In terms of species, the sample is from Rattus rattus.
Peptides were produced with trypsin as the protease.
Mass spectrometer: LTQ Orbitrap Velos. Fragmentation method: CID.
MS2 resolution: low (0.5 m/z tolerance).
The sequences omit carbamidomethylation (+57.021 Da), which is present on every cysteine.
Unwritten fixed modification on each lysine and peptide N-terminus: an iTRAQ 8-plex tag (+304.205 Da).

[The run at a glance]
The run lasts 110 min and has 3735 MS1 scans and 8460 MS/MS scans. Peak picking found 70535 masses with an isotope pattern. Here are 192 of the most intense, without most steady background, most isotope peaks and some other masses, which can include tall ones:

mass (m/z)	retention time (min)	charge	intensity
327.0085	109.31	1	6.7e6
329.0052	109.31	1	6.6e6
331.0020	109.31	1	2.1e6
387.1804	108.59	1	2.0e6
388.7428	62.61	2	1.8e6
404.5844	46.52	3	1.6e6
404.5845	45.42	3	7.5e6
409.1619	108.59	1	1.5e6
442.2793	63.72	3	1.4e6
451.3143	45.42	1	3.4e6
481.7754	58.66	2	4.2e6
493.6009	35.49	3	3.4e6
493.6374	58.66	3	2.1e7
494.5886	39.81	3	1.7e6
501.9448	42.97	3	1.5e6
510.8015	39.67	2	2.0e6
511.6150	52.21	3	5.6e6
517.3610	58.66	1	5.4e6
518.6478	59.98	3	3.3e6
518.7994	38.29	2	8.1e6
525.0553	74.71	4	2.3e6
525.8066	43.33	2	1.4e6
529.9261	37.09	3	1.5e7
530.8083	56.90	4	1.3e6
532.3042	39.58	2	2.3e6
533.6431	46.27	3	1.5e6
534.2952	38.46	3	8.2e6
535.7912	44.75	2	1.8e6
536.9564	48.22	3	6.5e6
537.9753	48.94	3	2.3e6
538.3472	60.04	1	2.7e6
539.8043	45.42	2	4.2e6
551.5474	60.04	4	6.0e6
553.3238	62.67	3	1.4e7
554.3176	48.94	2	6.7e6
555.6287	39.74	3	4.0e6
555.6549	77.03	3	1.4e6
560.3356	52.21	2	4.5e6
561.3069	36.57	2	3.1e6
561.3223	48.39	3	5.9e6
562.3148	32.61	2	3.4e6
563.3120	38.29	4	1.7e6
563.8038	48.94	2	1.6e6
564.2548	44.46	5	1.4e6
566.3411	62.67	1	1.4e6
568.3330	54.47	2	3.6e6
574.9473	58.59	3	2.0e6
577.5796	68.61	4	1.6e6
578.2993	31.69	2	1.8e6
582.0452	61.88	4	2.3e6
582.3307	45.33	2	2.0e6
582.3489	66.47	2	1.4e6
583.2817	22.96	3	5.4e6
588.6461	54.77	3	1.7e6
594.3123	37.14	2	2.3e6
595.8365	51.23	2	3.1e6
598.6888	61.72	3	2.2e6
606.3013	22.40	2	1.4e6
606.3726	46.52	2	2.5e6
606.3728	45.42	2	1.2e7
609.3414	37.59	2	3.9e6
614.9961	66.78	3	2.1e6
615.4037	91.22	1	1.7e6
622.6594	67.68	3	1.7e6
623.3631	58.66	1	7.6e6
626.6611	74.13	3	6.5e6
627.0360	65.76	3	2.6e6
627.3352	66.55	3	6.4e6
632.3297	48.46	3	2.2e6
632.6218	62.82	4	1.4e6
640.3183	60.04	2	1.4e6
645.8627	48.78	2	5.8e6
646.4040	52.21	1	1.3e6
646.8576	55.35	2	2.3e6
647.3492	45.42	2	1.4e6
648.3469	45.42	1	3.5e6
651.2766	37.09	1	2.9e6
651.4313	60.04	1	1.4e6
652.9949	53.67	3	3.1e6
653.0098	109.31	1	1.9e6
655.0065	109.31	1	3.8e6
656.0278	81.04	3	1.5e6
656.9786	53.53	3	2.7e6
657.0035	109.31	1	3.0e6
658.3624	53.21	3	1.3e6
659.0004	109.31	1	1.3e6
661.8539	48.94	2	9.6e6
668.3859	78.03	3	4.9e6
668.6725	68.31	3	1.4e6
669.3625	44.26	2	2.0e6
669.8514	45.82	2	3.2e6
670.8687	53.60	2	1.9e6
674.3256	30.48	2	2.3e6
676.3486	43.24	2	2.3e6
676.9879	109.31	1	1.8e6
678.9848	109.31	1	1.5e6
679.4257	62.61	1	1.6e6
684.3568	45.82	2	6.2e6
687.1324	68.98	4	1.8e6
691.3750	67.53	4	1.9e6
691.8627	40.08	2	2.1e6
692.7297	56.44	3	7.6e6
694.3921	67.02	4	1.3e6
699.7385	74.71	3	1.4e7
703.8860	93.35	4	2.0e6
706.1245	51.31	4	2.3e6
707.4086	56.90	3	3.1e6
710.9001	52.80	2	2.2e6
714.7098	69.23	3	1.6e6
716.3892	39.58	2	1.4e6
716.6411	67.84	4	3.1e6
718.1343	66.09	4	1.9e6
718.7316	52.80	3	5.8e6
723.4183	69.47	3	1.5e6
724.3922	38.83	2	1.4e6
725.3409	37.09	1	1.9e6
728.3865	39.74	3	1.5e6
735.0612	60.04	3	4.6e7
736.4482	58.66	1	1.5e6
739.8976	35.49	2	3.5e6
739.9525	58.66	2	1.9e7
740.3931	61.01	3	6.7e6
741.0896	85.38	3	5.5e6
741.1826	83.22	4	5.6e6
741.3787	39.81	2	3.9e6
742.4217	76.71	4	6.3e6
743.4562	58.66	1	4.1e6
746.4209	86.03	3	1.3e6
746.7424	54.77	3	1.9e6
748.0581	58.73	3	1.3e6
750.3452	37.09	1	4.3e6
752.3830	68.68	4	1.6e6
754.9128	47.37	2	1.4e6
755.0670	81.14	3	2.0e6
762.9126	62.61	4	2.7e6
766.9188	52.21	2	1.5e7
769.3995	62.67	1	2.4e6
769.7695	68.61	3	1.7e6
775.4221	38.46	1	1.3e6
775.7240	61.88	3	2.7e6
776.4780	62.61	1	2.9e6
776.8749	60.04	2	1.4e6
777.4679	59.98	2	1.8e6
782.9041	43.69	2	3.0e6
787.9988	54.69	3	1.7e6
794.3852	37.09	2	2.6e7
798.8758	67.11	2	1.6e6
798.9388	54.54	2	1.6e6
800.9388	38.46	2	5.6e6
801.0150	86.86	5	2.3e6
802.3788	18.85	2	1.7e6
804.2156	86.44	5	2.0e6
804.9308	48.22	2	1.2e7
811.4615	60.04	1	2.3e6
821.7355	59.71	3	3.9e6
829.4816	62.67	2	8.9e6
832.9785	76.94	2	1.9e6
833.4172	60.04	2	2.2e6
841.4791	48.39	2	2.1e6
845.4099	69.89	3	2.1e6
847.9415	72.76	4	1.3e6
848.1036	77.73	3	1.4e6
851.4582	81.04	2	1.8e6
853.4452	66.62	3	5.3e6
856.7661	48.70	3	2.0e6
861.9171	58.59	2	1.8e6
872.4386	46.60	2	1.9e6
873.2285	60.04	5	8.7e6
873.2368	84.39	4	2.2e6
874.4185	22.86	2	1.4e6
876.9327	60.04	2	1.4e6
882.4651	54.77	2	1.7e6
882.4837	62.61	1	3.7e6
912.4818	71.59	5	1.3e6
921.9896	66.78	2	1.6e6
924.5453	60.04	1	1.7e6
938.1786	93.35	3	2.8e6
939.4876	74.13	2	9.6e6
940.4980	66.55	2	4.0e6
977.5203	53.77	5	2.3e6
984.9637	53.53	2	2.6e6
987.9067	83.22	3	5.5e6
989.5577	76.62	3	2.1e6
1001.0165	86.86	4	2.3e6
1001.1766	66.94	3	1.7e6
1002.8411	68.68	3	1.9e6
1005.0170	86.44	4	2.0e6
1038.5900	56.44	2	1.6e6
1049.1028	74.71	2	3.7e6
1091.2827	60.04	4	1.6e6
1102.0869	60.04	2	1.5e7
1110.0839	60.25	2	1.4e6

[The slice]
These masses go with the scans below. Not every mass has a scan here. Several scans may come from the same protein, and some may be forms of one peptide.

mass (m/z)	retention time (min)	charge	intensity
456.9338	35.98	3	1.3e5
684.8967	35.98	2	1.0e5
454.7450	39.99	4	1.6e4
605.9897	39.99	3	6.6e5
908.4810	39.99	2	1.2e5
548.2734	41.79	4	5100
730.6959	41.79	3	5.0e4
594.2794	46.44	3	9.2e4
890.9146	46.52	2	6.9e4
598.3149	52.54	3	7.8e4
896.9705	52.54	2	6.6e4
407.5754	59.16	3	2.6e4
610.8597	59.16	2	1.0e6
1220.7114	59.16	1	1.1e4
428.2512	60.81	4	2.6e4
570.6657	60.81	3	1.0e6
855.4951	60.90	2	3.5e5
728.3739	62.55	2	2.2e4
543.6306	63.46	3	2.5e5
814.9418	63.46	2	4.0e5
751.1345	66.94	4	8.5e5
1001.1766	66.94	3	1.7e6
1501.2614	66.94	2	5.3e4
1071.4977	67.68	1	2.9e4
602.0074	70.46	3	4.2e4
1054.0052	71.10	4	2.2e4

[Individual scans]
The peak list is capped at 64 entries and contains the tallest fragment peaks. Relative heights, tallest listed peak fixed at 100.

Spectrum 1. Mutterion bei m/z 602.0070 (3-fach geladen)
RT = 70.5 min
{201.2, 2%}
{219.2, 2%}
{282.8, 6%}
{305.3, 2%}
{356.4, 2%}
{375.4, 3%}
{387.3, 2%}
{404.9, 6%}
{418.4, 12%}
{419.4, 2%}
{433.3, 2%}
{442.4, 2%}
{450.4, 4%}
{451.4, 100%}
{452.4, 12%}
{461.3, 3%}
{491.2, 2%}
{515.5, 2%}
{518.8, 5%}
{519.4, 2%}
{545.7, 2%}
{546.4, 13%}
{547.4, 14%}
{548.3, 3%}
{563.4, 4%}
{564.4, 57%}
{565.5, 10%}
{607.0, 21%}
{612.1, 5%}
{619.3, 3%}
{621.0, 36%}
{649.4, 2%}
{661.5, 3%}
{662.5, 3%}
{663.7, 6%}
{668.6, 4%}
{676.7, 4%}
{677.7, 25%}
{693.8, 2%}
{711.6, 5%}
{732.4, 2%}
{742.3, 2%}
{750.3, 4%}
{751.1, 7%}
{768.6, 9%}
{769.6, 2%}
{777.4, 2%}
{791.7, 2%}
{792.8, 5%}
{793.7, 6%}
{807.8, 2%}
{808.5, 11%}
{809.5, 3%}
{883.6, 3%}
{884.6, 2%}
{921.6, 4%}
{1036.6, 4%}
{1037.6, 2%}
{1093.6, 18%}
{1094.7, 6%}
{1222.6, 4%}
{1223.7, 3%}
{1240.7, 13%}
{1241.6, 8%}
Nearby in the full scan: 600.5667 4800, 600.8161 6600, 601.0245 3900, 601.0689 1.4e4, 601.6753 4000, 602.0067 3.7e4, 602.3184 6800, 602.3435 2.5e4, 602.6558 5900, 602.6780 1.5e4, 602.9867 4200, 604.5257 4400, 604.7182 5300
Likeliest peptide: LQDM[Oxidation]LDGFIK
Reliability: very strong, 99%
Interpreted peaks:
mz,ion
282.8,y(2)^2
356.4,y(3)^2
418.4,b(1)
419.4,b(1) M+1
442.4,y(5)^2
451.4,y(1)
452.4,y(1) M+1
461.3,b(5)^2
546.4,b(2)
547.4,b(7)^2 or y(2)-NH3
564.4,y(2)
565.5,y(2) M+1
621.0,b(8)^2
661.5,b(3)
668.6,b(9)-H2O^2
677.7,b(9)^2
711.6,y(3)
768.6,y(4)
769.6,y(4) M+1
808.5,b(4)
809.5,b(4) M+1
883.6,y(5)
884.6,y(5) M+1
921.6,b(5)
1036.6,b(6)
1037.6,b(6) M+1
1093.6,b(7)
1094.7,b(7) M+1
1240.7,b(8)
1241.6,b(8) M+1

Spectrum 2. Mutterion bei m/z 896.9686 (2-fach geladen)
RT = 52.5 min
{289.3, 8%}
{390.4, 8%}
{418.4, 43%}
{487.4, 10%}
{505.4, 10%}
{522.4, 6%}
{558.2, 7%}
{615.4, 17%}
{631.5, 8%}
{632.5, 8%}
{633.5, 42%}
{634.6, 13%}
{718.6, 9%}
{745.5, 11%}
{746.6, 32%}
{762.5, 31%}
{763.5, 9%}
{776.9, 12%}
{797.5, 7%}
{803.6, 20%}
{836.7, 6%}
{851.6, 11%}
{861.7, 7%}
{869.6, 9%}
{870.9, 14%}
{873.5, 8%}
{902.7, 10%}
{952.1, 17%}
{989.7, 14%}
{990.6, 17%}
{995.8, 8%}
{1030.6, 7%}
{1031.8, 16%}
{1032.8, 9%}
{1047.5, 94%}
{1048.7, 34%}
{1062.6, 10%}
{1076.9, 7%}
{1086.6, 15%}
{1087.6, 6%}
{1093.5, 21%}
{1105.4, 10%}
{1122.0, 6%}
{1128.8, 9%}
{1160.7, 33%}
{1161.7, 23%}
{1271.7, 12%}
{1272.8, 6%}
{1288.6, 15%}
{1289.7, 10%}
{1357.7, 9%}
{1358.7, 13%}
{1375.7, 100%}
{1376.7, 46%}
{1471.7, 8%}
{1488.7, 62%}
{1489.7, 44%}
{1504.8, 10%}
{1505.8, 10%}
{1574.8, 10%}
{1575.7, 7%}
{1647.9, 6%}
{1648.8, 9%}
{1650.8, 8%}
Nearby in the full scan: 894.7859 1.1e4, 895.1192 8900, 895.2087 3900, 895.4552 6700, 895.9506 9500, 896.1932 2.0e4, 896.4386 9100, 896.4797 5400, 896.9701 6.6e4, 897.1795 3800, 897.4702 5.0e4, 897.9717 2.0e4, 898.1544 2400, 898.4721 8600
Likeliest peptide: LSQIGVENTEENR
Reliability: very strong, 99%
Interpreted peaks:
mz,ion
289.3,y(2)
390.4,a(1)
418.4,b(1) or y(3)
487.4,b(2)-H2O
505.4,b(2)
615.4,b(3)-H2O
633.5,b(3)
634.6,b(3) M+1
718.6,a(4)
745.5,y(6)-NH3
746.6,b(4)
762.5,y(6)
763.5,y(6) M+1
803.6,b(5)
873.5,y(7)-H2O
902.7,b(6)
990.6,y(8)
1030.6,y(9)-NH3
1031.8,b(7)
1032.8,b(7) M+1
1047.5,y(9)
1048.7,y(9) M+1
1128.8,b(8)-NH3
1160.7,y(10)
1161.7,y(10) M+1
1271.7,y(11)-NH3
1272.8,y(11)-NH3 M+1
1288.6,y(11)
1289.7,y(11) M+1
1357.7,y(12)-H2O
1358.7,y(12)-NH3
1375.7,y(12)
1376.7,y(12) M+1
1504.8,b(11)
1505.8,b(11) M+1

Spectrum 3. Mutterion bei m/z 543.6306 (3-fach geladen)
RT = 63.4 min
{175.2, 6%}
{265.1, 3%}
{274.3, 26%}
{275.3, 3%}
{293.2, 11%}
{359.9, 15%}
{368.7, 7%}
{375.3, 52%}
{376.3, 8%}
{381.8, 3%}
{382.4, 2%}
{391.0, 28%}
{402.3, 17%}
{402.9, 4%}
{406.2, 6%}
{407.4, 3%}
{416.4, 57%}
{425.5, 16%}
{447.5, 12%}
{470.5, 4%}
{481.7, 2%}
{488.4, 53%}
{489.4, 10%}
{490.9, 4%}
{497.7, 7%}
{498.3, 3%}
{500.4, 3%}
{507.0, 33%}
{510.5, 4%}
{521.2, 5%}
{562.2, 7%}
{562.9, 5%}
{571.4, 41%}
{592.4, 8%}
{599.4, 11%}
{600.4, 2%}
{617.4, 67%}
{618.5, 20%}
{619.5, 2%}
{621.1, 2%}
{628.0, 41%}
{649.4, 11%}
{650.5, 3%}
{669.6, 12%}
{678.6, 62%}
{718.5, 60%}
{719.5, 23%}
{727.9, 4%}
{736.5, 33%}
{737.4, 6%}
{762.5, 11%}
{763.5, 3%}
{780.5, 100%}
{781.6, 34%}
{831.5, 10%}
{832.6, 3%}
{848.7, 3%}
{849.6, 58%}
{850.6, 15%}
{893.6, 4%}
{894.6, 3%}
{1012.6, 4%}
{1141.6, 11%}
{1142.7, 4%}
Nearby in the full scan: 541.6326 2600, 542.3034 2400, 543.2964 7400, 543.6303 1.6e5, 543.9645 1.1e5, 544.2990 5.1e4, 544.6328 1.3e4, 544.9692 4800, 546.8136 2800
Likeliest peptide: TDAGSLYELTVR
Reliability: very strong, 99%
Interpreted peaks:
mz,ion
175.2,y(1)
274.3,y(2)
375.3,y(3)
376.3,y(3) M+1
381.8,y(6)-H2O^2
391.0,y(6)^2
406.2,b(1)
416.4,b(6)-H2O^2
425.5,b(6)^2
447.5,y(7)^2
470.5,y(4)-H2O
488.4,y(4)
489.4,y(4) M+1
490.9,y(8)^2
507.0,b(7)^2
510.5,y(9)-H2O^2
571.4,b(8)^2
592.4,b(3)
599.4,y(5)-H2O
617.4,y(5)
618.5,y(5) M+1
628.0,b(9)^2
649.4,b(4)
650.5,b(4) M+1
669.6,b(10)-H2O^2
678.6,b(10)^2
727.9,b(11)^2
736.5,b(5)
737.4,b(5) M+1
762.5,y(6)-H2O
780.5,y(6)
781.6,y(6) M+1
831.5,b(6)-H2O
832.6,b(6)-H2O M+1
849.6,b(6)
850.6,b(6) M+1
893.6,y(7)
894.6,y(7) M+1
1012.6,b(7)
1141.6,b(8)
1142.7,b(8) M+1

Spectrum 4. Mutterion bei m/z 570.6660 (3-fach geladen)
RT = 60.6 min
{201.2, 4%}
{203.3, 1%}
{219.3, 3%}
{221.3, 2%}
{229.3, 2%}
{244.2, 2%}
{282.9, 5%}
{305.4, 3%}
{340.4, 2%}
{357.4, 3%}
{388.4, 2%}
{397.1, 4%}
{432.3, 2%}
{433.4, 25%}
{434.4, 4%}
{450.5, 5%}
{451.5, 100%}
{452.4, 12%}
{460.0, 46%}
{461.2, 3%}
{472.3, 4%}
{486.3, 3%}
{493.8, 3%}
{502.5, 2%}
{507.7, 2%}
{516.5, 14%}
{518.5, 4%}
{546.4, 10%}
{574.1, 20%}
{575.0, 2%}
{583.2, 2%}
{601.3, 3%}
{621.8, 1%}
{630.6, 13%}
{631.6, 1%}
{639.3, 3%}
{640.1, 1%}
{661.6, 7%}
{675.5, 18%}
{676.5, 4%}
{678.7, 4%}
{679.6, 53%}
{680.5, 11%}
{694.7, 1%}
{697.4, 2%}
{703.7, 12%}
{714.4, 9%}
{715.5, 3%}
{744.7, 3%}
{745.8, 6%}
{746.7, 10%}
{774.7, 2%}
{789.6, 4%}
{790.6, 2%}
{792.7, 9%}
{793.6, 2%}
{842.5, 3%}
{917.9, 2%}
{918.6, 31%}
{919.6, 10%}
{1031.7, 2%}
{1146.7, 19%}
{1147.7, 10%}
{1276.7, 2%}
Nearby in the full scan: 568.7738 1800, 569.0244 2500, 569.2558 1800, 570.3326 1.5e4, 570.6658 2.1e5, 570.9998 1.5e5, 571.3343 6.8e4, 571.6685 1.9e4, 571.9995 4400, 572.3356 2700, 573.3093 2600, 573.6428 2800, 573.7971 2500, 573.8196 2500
Likeliest peptide: QLENELDLK
Reliability: very strong, 99%
Interpreted peaks:
mz,ion
282.9,y(2)^2
340.4,y(3)^2
397.1,y(4)^2
433.4,b(1)
451.5,y(1)
452.4,y(1) M+1
460.0,b(5)^2
516.5,b(6)^2
546.4,b(2)
574.1,b(7)^2 or y(7)-H2O^2
583.2,y(7)^2
630.6,b(8)^2 or y(8)-H2O^2
661.6,y(3)-H2O
675.5,b(3)
676.5,b(3) M+1
679.6,y(3)
680.5,y(3) M+1
774.7,y(4)-H2O
789.6,b(4)
790.6,b(4) M+1
792.7,y(4)
793.6,y(4) M+1
918.6,b(5)
919.6,b(5) M+1
1031.7,b(6)
1146.7,b(7)
1147.7,b(7) M+1

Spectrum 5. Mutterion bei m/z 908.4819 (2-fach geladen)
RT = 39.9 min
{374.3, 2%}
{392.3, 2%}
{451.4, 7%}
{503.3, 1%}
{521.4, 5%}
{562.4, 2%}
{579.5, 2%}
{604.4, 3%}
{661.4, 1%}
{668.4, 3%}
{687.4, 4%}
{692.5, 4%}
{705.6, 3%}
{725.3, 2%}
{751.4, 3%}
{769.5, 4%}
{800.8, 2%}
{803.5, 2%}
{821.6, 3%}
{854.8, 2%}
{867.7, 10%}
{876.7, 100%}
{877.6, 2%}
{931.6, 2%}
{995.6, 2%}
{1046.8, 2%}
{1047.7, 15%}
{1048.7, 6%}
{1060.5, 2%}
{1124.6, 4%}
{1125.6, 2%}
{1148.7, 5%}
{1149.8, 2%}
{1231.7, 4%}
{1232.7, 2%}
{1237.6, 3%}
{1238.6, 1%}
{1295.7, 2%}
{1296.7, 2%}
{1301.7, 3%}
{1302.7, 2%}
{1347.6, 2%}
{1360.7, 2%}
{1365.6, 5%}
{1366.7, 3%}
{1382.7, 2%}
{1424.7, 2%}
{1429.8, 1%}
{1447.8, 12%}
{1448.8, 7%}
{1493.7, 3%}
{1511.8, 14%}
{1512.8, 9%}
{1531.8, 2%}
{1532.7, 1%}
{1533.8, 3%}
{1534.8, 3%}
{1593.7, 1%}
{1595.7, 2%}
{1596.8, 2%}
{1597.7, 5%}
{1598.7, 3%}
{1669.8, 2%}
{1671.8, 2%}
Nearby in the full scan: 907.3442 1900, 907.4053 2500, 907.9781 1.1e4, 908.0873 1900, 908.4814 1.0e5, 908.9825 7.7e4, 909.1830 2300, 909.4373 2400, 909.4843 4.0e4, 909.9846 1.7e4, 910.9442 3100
Likeliest peptide: SEM[Oxidation]TPEELQK
Reliability: very strong, 99%
Interpreted peaks:
mz,ion
392.3,b(1)
451.4,y(1)
521.4,b(2)
562.4,y(2)-NH3
579.5,y(2)
668.4,b(3)
692.5,y(3)
751.4,b(4)-H2O
769.5,b(4)
821.6,y(4)
995.6,b(6)
1047.7,y(6)
1048.7,y(6) M+1
1124.6,b(7)
1125.6,b(7) M+1
1148.7,y(7)
1149.8,y(7) M+1
1237.6,b(8)
1238.6,b(8) M+1
1295.7,y(8)
1296.7,y(8) M+1
1365.6,b(9)
1366.7,b(9) M+1

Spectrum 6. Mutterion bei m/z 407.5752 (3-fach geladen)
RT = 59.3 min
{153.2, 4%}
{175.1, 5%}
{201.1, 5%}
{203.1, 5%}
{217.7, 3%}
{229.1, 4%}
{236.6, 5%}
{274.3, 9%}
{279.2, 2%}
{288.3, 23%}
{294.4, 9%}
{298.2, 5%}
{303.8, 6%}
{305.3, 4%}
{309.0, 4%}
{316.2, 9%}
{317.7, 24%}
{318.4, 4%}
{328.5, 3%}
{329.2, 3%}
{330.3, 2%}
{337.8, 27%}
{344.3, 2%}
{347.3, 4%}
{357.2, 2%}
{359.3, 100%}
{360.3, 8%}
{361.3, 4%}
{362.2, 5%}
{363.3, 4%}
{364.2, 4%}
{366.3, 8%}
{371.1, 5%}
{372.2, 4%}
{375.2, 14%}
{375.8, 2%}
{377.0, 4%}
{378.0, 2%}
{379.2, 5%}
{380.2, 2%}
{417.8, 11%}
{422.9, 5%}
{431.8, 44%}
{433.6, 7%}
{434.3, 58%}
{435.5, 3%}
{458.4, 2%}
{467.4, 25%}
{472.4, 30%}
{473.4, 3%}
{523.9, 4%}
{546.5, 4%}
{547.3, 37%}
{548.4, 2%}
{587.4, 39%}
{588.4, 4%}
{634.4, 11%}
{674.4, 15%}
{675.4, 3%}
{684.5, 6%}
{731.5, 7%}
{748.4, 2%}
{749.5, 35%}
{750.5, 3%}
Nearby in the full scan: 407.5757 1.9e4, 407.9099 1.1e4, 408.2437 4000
Likeliest peptide: ELSDIALR
Reliability: very strong, 99%
Interpreted peaks:
mz,ion
175.1,y(1)
274.3,b(2)^2
288.3,y(2)
294.4,y(5)^2
337.8,y(6)^2
359.3,y(3)
360.3,y(3) M+1
366.3,b(4)-H2O^2
375.2,b(4)^2
431.8,b(5)^2
434.3,b(1)
435.5,b(1) M+1
467.4,b(6)^2
472.4,y(4)
473.4,y(4) M+1
523.9,b(7)^2
547.3,b(2)
548.4,b(2) M+1
587.4,y(5)
588.4,y(5) M+1
634.4,b(3)
674.4,y(6)
675.4,y(6) M+1
749.5,b(4)
750.5,b(4) M+1

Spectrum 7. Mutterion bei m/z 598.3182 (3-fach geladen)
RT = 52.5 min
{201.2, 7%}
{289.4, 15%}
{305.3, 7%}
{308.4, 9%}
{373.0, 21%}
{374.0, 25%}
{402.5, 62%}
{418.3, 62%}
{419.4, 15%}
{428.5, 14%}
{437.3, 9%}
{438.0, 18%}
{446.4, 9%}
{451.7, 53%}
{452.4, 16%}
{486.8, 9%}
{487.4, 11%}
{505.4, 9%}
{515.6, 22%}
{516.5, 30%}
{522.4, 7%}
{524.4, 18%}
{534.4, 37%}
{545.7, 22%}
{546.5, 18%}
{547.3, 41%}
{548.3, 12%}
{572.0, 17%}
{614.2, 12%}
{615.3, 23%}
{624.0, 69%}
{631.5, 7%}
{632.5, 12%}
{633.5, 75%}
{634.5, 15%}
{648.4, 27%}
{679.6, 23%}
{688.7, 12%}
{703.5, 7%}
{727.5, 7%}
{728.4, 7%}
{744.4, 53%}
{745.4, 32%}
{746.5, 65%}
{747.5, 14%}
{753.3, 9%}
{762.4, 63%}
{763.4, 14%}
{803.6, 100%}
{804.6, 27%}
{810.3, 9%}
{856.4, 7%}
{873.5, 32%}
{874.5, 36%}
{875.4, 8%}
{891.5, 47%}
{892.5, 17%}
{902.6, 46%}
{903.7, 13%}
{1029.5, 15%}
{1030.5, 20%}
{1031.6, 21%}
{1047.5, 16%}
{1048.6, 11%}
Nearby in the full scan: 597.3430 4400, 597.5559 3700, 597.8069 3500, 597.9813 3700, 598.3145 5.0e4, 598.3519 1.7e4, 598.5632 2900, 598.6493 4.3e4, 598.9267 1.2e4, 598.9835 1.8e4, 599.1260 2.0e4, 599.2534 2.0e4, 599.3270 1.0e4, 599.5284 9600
The same neutral mass as scan 2, at another charge and at about the same time. The peaks in common include that scan's b(3), b(4), b(5), b(6), b(7), y(2), y(6) and y(9).
Likeliest peptide: LSQIGVENTEENR
Reliability: very strong, 99%
Interpreted peaks:
mz,ion
289.4,y(2)
418.3,b(1) or y(3)
437.3,y(7)-H2O^2
446.4,y(7)^2
451.7,b(6)^2
486.8,y(8)-H2O^2
505.4,b(2)
516.5,b(7)^2
524.4,y(9)^2
547.3,y(4)
548.3,y(4) M+1
572.0,y(10)-H2O^2
624.0,b(9)^2
633.5,b(3)
634.5,b(3) M+1
648.4,y(5)
679.6,b(10)-H2O^2 or y(12)-H2O^2
688.7,b(10)^2 or y(12)^2
728.4,b(4)-H2O
746.5,b(4)
747.5,b(4) M+1
753.3,b(11)^2
762.4,y(6)
763.4,y(6) M+1
803.6,b(5)
804.6,b(5) M+1
810.3,b(12)^2
891.5,y(7)
892.5,y(7) M+1
902.6,b(6)
903.7,b(6) M+1
1029.5,y(9)-H2O
1030.5,y(9)-NH3
1031.6,b(7)
1047.5,y(9)
1048.6,y(9) M+1

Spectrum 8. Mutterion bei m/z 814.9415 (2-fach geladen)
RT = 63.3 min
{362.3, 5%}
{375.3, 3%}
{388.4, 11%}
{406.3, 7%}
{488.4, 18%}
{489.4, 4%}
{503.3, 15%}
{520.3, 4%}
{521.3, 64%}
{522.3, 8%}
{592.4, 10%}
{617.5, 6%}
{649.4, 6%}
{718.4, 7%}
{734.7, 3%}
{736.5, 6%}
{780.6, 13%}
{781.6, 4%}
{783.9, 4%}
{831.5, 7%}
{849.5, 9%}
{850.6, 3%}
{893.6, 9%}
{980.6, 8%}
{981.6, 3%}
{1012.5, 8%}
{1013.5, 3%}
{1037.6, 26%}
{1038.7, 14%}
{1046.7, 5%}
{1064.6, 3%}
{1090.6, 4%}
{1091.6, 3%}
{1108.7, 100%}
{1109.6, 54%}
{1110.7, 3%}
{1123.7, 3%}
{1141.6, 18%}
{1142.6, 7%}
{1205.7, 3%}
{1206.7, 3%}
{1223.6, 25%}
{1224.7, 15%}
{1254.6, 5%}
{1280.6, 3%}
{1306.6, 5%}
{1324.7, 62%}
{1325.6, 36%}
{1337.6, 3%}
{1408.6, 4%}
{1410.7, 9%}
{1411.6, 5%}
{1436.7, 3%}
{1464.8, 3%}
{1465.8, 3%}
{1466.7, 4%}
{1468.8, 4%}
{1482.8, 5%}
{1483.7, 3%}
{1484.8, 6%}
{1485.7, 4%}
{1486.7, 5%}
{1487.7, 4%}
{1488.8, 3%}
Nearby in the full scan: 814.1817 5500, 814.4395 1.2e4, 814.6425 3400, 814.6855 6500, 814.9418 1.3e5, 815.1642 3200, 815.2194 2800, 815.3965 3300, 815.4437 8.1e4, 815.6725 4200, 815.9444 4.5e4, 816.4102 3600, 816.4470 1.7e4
The same neutral mass as scan 3, at another charge and at about the same time. Recurring here: that scan's b(6), b(7), b(8), y(3), y(4), y(5), y(6) and y(7).
Likeliest peptide: TDAGSLYELTVR
Reliability: very strong, 99%
Interpreted peaks:
mz,ion
375.3,y(3)
406.3,b(1)
488.4,y(4)
489.4,y(4) M+1
503.3,b(2)-H2O
521.3,b(2)
522.3,b(2) M+1
592.4,b(3)
617.5,y(5)
649.4,b(4)
718.4,b(5)-H2O
736.5,b(5)
780.6,y(6)
781.6,y(6) M+1
831.5,b(6)-H2O
849.5,b(6)
850.6,b(6) M+1
893.6,y(7)
980.6,y(8)
981.6,y(8) M+1
1012.5,b(7)
1013.5,b(7) M+1
1037.6,y(9)
1038.7,y(9) M+1
1090.6,y(10)-H2O
1108.7,y(10)
1109.6,y(10) M+1
1123.7,b(8)-H2O
1141.6,b(8)
1142.6,b(8) M+1
1205.7,y(11)-H2O
1206.7,y(11)-NH3
1223.6,y(11)
1224.7,y(11) M+1
1254.6,b(9)
1436.7,b(11)-H2O

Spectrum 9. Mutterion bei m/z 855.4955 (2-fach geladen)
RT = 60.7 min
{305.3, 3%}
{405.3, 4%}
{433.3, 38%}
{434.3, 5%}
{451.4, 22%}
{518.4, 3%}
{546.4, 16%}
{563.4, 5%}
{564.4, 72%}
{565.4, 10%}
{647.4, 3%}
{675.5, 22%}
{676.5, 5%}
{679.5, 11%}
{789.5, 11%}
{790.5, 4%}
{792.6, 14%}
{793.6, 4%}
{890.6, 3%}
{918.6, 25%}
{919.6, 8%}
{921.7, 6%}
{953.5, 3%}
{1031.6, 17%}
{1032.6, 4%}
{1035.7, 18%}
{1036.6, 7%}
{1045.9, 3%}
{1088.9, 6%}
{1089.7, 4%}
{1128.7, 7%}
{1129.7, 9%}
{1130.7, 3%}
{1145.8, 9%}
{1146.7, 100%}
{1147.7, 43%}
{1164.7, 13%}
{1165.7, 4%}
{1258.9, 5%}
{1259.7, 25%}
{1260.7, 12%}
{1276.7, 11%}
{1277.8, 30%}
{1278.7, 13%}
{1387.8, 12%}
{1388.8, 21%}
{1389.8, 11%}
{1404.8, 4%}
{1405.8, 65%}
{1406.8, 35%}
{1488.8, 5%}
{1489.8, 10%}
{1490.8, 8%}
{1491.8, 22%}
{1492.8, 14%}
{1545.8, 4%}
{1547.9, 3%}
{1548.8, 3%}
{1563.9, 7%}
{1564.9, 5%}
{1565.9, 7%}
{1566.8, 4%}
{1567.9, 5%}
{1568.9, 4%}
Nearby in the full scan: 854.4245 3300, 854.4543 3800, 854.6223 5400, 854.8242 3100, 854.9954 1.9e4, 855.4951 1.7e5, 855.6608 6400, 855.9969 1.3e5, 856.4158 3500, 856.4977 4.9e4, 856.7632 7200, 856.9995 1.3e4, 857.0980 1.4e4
The same neutral mass as scan 4, at another charge and at about the same time. Shared peaks include that scan's b(3), b(4), b(5), b(6), b(7), y(1), y(3) and y(4).
Likeliest peptide: QLENELDLK
Reliability: very strong, 99%
Interpreted peaks:
mz,ion
405.3,a(1)
433.3,b(1)
451.4,y(1)
546.4,b(2)
564.4,y(2)
565.4,y(2) M+1
647.4,a(3)
675.5,b(3)
676.5,b(3) M+1
679.5,y(3)
789.5,b(4)
790.5,b(4) M+1
792.6,y(4)
793.6,y(4) M+1
890.6,a(5)
918.6,b(5)
919.6,b(5) M+1
921.7,y(5)
1031.6,b(6)
1032.6,b(6) M+1
1035.7,y(6)
1036.6,y(6) M+1
1128.7,b(7)-H2O
1129.7,b(7)-NH3
1130.7,b(7)-NH3 M+1
1146.7,b(7)
1147.7,b(7) M+1
1164.7,y(7)
1165.7,y(7) M+1
1259.7,b(8)
1260.7,b(8) M+1
1277.8,y(8)
1278.7,y(8) M+1

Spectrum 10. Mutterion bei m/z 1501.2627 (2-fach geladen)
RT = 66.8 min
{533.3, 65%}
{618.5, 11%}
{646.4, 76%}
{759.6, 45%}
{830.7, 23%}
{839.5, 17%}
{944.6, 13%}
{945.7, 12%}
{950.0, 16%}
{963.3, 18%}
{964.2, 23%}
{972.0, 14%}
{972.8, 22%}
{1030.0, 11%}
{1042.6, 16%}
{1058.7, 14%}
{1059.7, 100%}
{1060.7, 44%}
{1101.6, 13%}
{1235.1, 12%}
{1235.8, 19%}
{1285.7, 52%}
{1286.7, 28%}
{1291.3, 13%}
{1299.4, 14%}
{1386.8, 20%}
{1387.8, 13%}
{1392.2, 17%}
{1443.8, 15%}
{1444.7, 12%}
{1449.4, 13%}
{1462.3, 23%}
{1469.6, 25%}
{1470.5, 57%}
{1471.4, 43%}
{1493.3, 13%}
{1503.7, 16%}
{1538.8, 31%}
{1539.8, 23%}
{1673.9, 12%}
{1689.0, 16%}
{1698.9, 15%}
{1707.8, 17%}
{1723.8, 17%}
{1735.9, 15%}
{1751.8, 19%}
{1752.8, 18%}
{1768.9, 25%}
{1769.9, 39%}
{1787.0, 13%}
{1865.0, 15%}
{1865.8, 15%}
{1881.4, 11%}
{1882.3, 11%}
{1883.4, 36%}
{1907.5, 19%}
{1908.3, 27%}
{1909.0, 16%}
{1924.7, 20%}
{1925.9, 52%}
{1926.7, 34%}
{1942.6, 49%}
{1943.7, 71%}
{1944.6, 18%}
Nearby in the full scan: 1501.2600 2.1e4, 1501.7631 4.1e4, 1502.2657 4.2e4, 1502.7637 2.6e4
Likeliest peptide: VEIIANDQGNRTTPSYVAFTDTER
Reliability: strong, 90%
Interpreted peaks:
mz,ion
533.3,b(2)
618.5,a(3)
646.4,b(3)
759.6,b(4)
830.7,b(5)
839.5,y(7)
944.6,b(6)
972.0,y(17)^2
1042.6,b(7)-NH3
1059.7,b(7)
1060.7,b(7) M+1
1101.6,y(9)
1285.7,y(11)
1286.7,y(11) M+1
1386.8,y(12)
1387.8,y(12) M+1
1689.0,a(13)
1698.9,b(13)-H2O

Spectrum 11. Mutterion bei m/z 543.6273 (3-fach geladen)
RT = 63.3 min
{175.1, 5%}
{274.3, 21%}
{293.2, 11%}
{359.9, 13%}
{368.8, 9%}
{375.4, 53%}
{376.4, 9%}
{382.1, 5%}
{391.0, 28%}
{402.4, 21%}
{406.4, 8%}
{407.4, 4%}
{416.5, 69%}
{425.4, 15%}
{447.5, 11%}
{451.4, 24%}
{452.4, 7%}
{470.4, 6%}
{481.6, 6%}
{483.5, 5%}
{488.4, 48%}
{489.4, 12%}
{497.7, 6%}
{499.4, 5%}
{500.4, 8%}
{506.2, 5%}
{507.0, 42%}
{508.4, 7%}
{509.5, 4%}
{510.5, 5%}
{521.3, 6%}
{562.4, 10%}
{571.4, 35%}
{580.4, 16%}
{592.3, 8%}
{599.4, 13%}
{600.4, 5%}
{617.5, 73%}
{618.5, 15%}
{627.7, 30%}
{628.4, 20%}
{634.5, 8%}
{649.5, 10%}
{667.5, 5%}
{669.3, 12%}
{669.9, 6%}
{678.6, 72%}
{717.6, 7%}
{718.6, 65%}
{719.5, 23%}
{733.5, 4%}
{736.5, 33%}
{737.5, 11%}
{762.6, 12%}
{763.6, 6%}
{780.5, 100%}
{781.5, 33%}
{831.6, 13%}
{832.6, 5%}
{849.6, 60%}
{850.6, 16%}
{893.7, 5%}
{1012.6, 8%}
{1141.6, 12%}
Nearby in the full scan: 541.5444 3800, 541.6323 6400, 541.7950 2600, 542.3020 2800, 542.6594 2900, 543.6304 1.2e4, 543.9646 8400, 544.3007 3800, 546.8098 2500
Same neutral mass as scan 8, at another charge and at about the same time. The peaks in common include scan 8's b(6), b(7), b(8), y(3), y(4), y(5), y(6) and y(7).
Likeliest peptide: TDAGSLYELTVR
Reliability: strong, 90%
Interpreted peaks:
mz,ion
175.1,y(1)
274.3,y(2)
368.8,b(5)^2
375.4,y(3)
376.4,y(3) M+1
391.0,y(6)^2
406.4,b(1)
416.5,b(6)-H2O^2
425.4,b(6)^2
447.5,y(7)^2
470.4,y(4)-H2O
488.4,y(4)
489.4,y(4) M+1
507.0,b(7)^2
510.5,y(9)-H2O^2
521.3,b(2)
562.4,b(8)-H2O^2
571.4,b(8)^2
592.3,b(3)
599.4,y(5)-H2O
617.5,y(5)
618.5,y(5) M+1
627.7,b(9)^2
649.5,b(4)
678.6,b(10)^2
736.5,b(5)
737.5,b(5) M+1
780.5,y(6)
781.5,y(6) M+1
831.6,b(6)-H2O
832.6,b(6)-H2O M+1
849.6,b(6)
850.6,b(6) M+1
893.7,y(7)
1012.6,b(7)
1141.6,b(8)

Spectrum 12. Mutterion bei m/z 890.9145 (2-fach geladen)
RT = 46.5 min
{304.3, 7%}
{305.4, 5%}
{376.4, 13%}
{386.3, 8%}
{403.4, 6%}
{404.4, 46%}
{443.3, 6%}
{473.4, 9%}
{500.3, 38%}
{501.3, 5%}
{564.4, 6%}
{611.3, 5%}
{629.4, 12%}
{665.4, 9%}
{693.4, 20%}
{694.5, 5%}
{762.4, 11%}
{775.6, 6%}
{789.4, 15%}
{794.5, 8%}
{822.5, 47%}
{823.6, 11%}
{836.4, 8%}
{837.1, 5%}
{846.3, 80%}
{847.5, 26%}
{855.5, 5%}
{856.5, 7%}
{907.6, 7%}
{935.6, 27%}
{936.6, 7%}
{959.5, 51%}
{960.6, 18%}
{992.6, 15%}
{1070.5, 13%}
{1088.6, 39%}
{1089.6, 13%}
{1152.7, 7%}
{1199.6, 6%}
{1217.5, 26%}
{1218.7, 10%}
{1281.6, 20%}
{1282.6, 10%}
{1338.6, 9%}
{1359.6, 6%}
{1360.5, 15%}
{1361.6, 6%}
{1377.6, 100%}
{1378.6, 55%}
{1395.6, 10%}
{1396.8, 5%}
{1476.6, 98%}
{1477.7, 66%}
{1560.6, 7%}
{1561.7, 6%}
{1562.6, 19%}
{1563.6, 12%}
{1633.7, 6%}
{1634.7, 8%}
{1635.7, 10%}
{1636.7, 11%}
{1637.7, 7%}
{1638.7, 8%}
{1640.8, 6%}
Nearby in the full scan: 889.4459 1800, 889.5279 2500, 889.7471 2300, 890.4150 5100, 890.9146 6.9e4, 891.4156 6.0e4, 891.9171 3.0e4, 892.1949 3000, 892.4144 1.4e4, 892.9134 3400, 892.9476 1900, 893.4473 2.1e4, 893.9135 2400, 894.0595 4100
Likeliest peptide: VCEELGCEGGPGGR
Reliability: very strong, 99%
Interpreted peaks:
mz,ion
376.4,a(1)
386.3,y(4)
404.4,b(1)
443.3,y(5)
500.3,y(6)
501.3,y(6) M+1
564.4,b(2)
611.3,y(7)-H2O
629.4,y(7)
665.4,a(3)
693.4,b(3)
694.5,b(3) M+1
789.4,y(8)
794.5,a(4)
822.5,b(4)
823.6,b(4) M+1
846.3,y(9)
847.5,y(9) M+1
907.6,a(5)
935.6,b(5)
936.6,b(5) M+1
959.5,y(10)
960.6,y(10) M+1
992.6,b(6)
1070.5,y(11)-H2O
1088.6,y(11)
1089.6,y(11) M+1
1152.7,b(7)
1199.6,y(12)-H2O
1217.5,y(12)
1218.7,y(12) M+1
1281.6,b(8)
1282.6,b(8) M+1
1338.6,b(9)
1359.6,y(13)-H2O
1360.5,y(13)-NH3
1361.6,y(13)-NH3 M+1
1377.6,y(13)
1378.6,y(13) M+1
1395.6,b(10)
1396.8,b(10) M+1

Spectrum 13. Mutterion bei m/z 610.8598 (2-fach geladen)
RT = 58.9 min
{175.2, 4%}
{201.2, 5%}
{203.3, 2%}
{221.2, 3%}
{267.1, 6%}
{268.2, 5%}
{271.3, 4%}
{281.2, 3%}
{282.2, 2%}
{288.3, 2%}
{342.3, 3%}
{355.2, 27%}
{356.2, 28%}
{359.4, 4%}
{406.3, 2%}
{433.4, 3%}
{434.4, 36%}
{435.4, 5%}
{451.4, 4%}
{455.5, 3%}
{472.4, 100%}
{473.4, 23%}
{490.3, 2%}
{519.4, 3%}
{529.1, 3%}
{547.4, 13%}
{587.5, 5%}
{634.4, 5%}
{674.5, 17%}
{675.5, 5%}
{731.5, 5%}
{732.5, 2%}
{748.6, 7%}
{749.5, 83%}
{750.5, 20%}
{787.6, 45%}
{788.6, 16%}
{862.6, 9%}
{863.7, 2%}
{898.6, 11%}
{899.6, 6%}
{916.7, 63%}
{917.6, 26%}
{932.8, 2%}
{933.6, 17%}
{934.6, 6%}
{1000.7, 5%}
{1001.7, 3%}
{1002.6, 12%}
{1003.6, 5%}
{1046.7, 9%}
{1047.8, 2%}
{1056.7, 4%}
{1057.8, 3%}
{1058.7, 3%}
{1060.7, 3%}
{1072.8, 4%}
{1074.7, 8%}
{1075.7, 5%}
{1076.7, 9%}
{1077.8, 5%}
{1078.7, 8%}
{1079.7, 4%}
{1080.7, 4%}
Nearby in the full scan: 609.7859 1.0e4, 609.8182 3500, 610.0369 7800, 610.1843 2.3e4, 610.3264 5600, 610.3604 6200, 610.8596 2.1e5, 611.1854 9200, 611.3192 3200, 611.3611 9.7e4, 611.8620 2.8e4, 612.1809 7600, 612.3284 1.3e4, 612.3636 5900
Same neutral mass as scan 6, at another charge and at about the same time. Recurring here: that scan's b(3), b(4), y(1), y(2), y(3), y(4), y(5) and y(6).
Likeliest peptide: ELSDIALR
Reliability: very strong, 99%
Interpreted peaks:
mz,ion
175.2,y(1)
271.3,y(2)-NH3
288.3,y(2)
342.3,y(3)-NH3
359.4,y(3)
406.3,a(1)
434.4,b(1)
435.4,b(1) M+1
455.5,y(4)-NH3
472.4,y(4)
473.4,y(4) M+1
519.4,a(2)
547.4,b(2)
587.5,y(5)
634.4,b(3)
674.5,y(6)
675.5,y(6) M+1
731.5,b(4)-H2O
732.5,b(4)-H2O M+1
749.5,b(4)
750.5,b(4) M+1
787.6,y(7)
788.6,y(7) M+1
862.6,b(5)
863.7,b(5) M+1
933.6,b(6)
934.6,b(6) M+1
1046.7,b(7)
1047.8,b(7) M+1

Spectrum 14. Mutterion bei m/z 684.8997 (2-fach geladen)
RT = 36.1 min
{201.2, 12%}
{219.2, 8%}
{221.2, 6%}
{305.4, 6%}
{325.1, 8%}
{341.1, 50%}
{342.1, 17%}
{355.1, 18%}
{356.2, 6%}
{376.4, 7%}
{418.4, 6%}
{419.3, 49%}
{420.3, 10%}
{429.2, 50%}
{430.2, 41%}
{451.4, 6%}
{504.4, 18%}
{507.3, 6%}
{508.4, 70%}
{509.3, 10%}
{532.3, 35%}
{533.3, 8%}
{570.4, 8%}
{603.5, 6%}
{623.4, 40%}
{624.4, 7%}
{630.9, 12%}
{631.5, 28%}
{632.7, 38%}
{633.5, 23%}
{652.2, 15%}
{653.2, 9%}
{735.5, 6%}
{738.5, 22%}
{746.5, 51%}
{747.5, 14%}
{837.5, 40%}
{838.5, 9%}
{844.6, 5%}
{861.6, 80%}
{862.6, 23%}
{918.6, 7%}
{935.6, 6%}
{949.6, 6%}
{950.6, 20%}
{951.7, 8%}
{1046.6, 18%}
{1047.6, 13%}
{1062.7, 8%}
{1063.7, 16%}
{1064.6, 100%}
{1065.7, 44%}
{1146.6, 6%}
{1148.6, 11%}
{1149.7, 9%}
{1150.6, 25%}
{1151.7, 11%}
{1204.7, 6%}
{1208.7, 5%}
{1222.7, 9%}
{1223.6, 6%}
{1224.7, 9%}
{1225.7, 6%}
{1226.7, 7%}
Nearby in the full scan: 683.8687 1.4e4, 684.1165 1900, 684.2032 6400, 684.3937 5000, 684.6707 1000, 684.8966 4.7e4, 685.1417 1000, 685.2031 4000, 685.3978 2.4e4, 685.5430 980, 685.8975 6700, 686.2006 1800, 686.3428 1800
Likeliest peptide: NIVDDGK
Reliability: very strong, 99%
Interpreted peaks:
mz,ion
419.3,b(1)
420.3,b(1) M+1
451.4,y(1)
504.4,a(2)
508.4,y(2)
509.3,y(2) M+1
532.3,b(2)
533.3,b(2) M+1
603.5,a(3)
623.4,y(3)
624.4,y(3) M+1
631.5,b(3)
738.5,y(4)
746.5,b(4)
747.5,b(4) M+1
837.5,y(5)
838.5,y(5) M+1
844.6,b(5)-NH3
861.6,b(5)
862.6,b(5) M+1
918.6,b(6)
950.6,y(6)
951.7,y(6) M+1

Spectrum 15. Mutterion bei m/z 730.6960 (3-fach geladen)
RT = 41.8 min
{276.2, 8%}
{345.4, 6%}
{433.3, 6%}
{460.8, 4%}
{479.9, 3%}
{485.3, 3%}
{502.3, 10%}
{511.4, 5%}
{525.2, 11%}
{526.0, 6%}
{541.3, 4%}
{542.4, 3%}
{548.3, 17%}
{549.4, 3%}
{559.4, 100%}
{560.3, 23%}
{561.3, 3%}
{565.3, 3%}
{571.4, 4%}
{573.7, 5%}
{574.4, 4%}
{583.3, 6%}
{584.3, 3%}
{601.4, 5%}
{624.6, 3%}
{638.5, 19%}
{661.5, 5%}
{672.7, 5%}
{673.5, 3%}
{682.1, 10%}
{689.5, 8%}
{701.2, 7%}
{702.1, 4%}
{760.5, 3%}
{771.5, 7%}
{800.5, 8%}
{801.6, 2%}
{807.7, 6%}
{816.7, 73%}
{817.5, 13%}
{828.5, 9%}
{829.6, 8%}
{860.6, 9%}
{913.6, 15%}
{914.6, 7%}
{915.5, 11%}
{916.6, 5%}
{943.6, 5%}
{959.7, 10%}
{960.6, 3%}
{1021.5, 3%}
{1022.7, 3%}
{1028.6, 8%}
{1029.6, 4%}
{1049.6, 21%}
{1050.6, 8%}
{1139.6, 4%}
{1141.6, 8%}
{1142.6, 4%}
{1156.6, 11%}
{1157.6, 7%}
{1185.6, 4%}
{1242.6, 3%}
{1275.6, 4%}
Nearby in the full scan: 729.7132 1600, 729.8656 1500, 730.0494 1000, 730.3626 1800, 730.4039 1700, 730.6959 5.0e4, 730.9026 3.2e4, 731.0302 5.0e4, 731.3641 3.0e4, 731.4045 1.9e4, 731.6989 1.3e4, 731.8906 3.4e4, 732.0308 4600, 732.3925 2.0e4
Likeliest peptide: LRDACEPESGPDPSTVR
Reliability: very strong, 99%
Interpreted peaks:
mz,ion
345.4,b(3)^2
460.8,b(5)^2
525.2,b(6)^2
559.4,y(5)
560.3,y(5) M+1
571.4,y(11)^2
574.4,b(2)
638.5,b(8)^2
661.5,a(3)
682.1,b(9)^2
689.5,b(3)
760.5,b(4)
771.5,y(7)
816.7,b(12)^2
828.5,y(8)
915.5,y(9)
916.6,y(9) M+1
1049.6,b(6)
1050.6,b(6) M+1
1141.6,y(11)
1142.6,y(11) M+1
1275.6,b(8)

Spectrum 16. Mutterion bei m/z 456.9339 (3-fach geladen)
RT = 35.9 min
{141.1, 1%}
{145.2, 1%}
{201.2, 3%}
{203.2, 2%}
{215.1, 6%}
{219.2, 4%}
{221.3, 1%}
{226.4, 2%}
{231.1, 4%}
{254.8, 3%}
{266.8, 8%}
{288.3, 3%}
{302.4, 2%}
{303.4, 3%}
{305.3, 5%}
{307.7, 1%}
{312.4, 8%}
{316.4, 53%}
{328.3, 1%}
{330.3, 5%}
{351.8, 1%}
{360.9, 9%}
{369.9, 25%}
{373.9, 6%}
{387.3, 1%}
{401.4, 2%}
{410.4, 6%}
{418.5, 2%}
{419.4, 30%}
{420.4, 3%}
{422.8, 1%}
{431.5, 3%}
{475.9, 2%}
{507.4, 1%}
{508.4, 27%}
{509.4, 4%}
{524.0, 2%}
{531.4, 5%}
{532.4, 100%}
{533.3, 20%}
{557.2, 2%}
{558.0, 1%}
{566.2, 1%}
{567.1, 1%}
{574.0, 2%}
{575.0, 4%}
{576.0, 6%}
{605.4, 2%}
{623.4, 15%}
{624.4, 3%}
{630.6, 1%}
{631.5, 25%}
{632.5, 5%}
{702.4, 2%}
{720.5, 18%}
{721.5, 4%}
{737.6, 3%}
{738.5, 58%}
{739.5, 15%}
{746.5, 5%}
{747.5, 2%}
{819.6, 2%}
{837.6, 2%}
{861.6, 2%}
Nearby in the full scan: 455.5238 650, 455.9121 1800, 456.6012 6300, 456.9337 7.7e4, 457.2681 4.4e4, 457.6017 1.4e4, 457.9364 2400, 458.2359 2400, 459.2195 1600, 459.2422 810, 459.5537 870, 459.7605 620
The same neutral mass as scan 14, in a different charge state and at about the same time. Recurring here: scan 14's b(2), b(3), b(4), b(5), y(2), y(3) and y(4).
Likeliest peptide: NIVDDGK
Reliability: very strong, 99%
Interpreted peaks:
mz,ion
254.8,y(2)^2
312.4,y(3)^2
316.4,b(3)^2
360.9,y(4)-H2O^2
369.9,y(4)^2
373.9,b(4)^2
419.4,y(5)^2 or b(1)
431.5,b(5)^2
508.4,y(2)
509.4,y(2) M+1
532.4,b(2)
533.3,b(2) M+1
605.4,y(3)-H2O
623.4,y(3)
624.4,y(3) M+1
631.5,b(3)
632.5,b(3) M+1
720.5,y(4)-H2O
738.5,y(4)
739.5,y(4) M+1
746.5,b(4)
747.5,b(4) M+1
861.6,b(5)

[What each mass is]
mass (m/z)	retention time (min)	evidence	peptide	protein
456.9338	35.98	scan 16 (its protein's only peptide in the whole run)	NIVDDGK	Trmt6 (rests on one peptide)
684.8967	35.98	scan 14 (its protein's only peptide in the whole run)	NIVDDGK	Trmt6 (rests on one peptide)
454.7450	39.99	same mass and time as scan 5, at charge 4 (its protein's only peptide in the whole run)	SEM[Oxidation]TPEELQK	Snrpd2 (rests on one peptide)
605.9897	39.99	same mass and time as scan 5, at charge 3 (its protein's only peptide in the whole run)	SEM[Oxidation]TPEELQK	Snrpd2 (rests on one peptide)
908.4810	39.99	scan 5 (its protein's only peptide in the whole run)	SEM[Oxidation]TPEELQK	Snrpd2 (rests on one peptide)
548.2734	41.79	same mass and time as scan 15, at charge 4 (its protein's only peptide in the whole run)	LRDACEPESGPDPSTVR	Bsn (rests on one peptide)
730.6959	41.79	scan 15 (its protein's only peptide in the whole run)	LRDACEPESGPDPSTVR	Bsn (rests on one peptide)
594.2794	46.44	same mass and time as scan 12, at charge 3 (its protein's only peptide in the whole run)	VCEELGCEGGPGGR	Dhx29 (rests on one peptide)
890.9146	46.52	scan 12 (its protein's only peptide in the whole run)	VCEELGCEGGPGGR	Dhx29 (rests on one peptide)
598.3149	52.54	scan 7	LSQIGVENTEENR	Aldoc
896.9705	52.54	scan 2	LSQIGVENTEENR	Aldoc
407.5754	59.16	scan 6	ELSDIALR	Aldoc
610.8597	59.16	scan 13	ELSDIALR	Aldoc
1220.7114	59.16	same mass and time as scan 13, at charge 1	ELSDIALR	Aldoc
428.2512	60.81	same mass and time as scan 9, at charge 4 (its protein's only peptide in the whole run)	QLENELDLK	Gosr1 (rests on one peptide)
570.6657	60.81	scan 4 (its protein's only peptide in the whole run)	QLENELDLK	Gosr1 (rests on one peptide)
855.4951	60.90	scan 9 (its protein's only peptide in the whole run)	QLENELDLK	Gosr1 (rests on one peptide)
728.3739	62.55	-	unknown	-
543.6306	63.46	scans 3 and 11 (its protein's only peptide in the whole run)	TDAGSLYELTVR	Fbxo2 (rests on one peptide)
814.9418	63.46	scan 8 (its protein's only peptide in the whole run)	TDAGSLYELTVR	Fbxo2 (rests on one peptide)
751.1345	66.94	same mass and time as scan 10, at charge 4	VEIIANDQGNRTTPSYVAFTDTER	Hspa8 (or a close relative)
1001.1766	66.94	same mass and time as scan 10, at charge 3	VEIIANDQGNRTTPSYVAFTDTER	Hspa8 (or a close relative)
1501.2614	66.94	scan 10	VEIIANDQGNRTTPSYVAFTDTER	Hspa8 (or a close relative)
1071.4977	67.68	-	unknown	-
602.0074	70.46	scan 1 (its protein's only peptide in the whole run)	LQDM[Oxidation]LDGFIK	Eif5 (rests on one peptide)
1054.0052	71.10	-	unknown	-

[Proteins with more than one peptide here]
- Scans 2, 6, 7 and 13: 2 peptides of Fructose-bisphosphate aldolase C (Aldoc, P09117, Rattus norvegicus). These scans cover residues 15-22 and 44-56 of its 363 residues.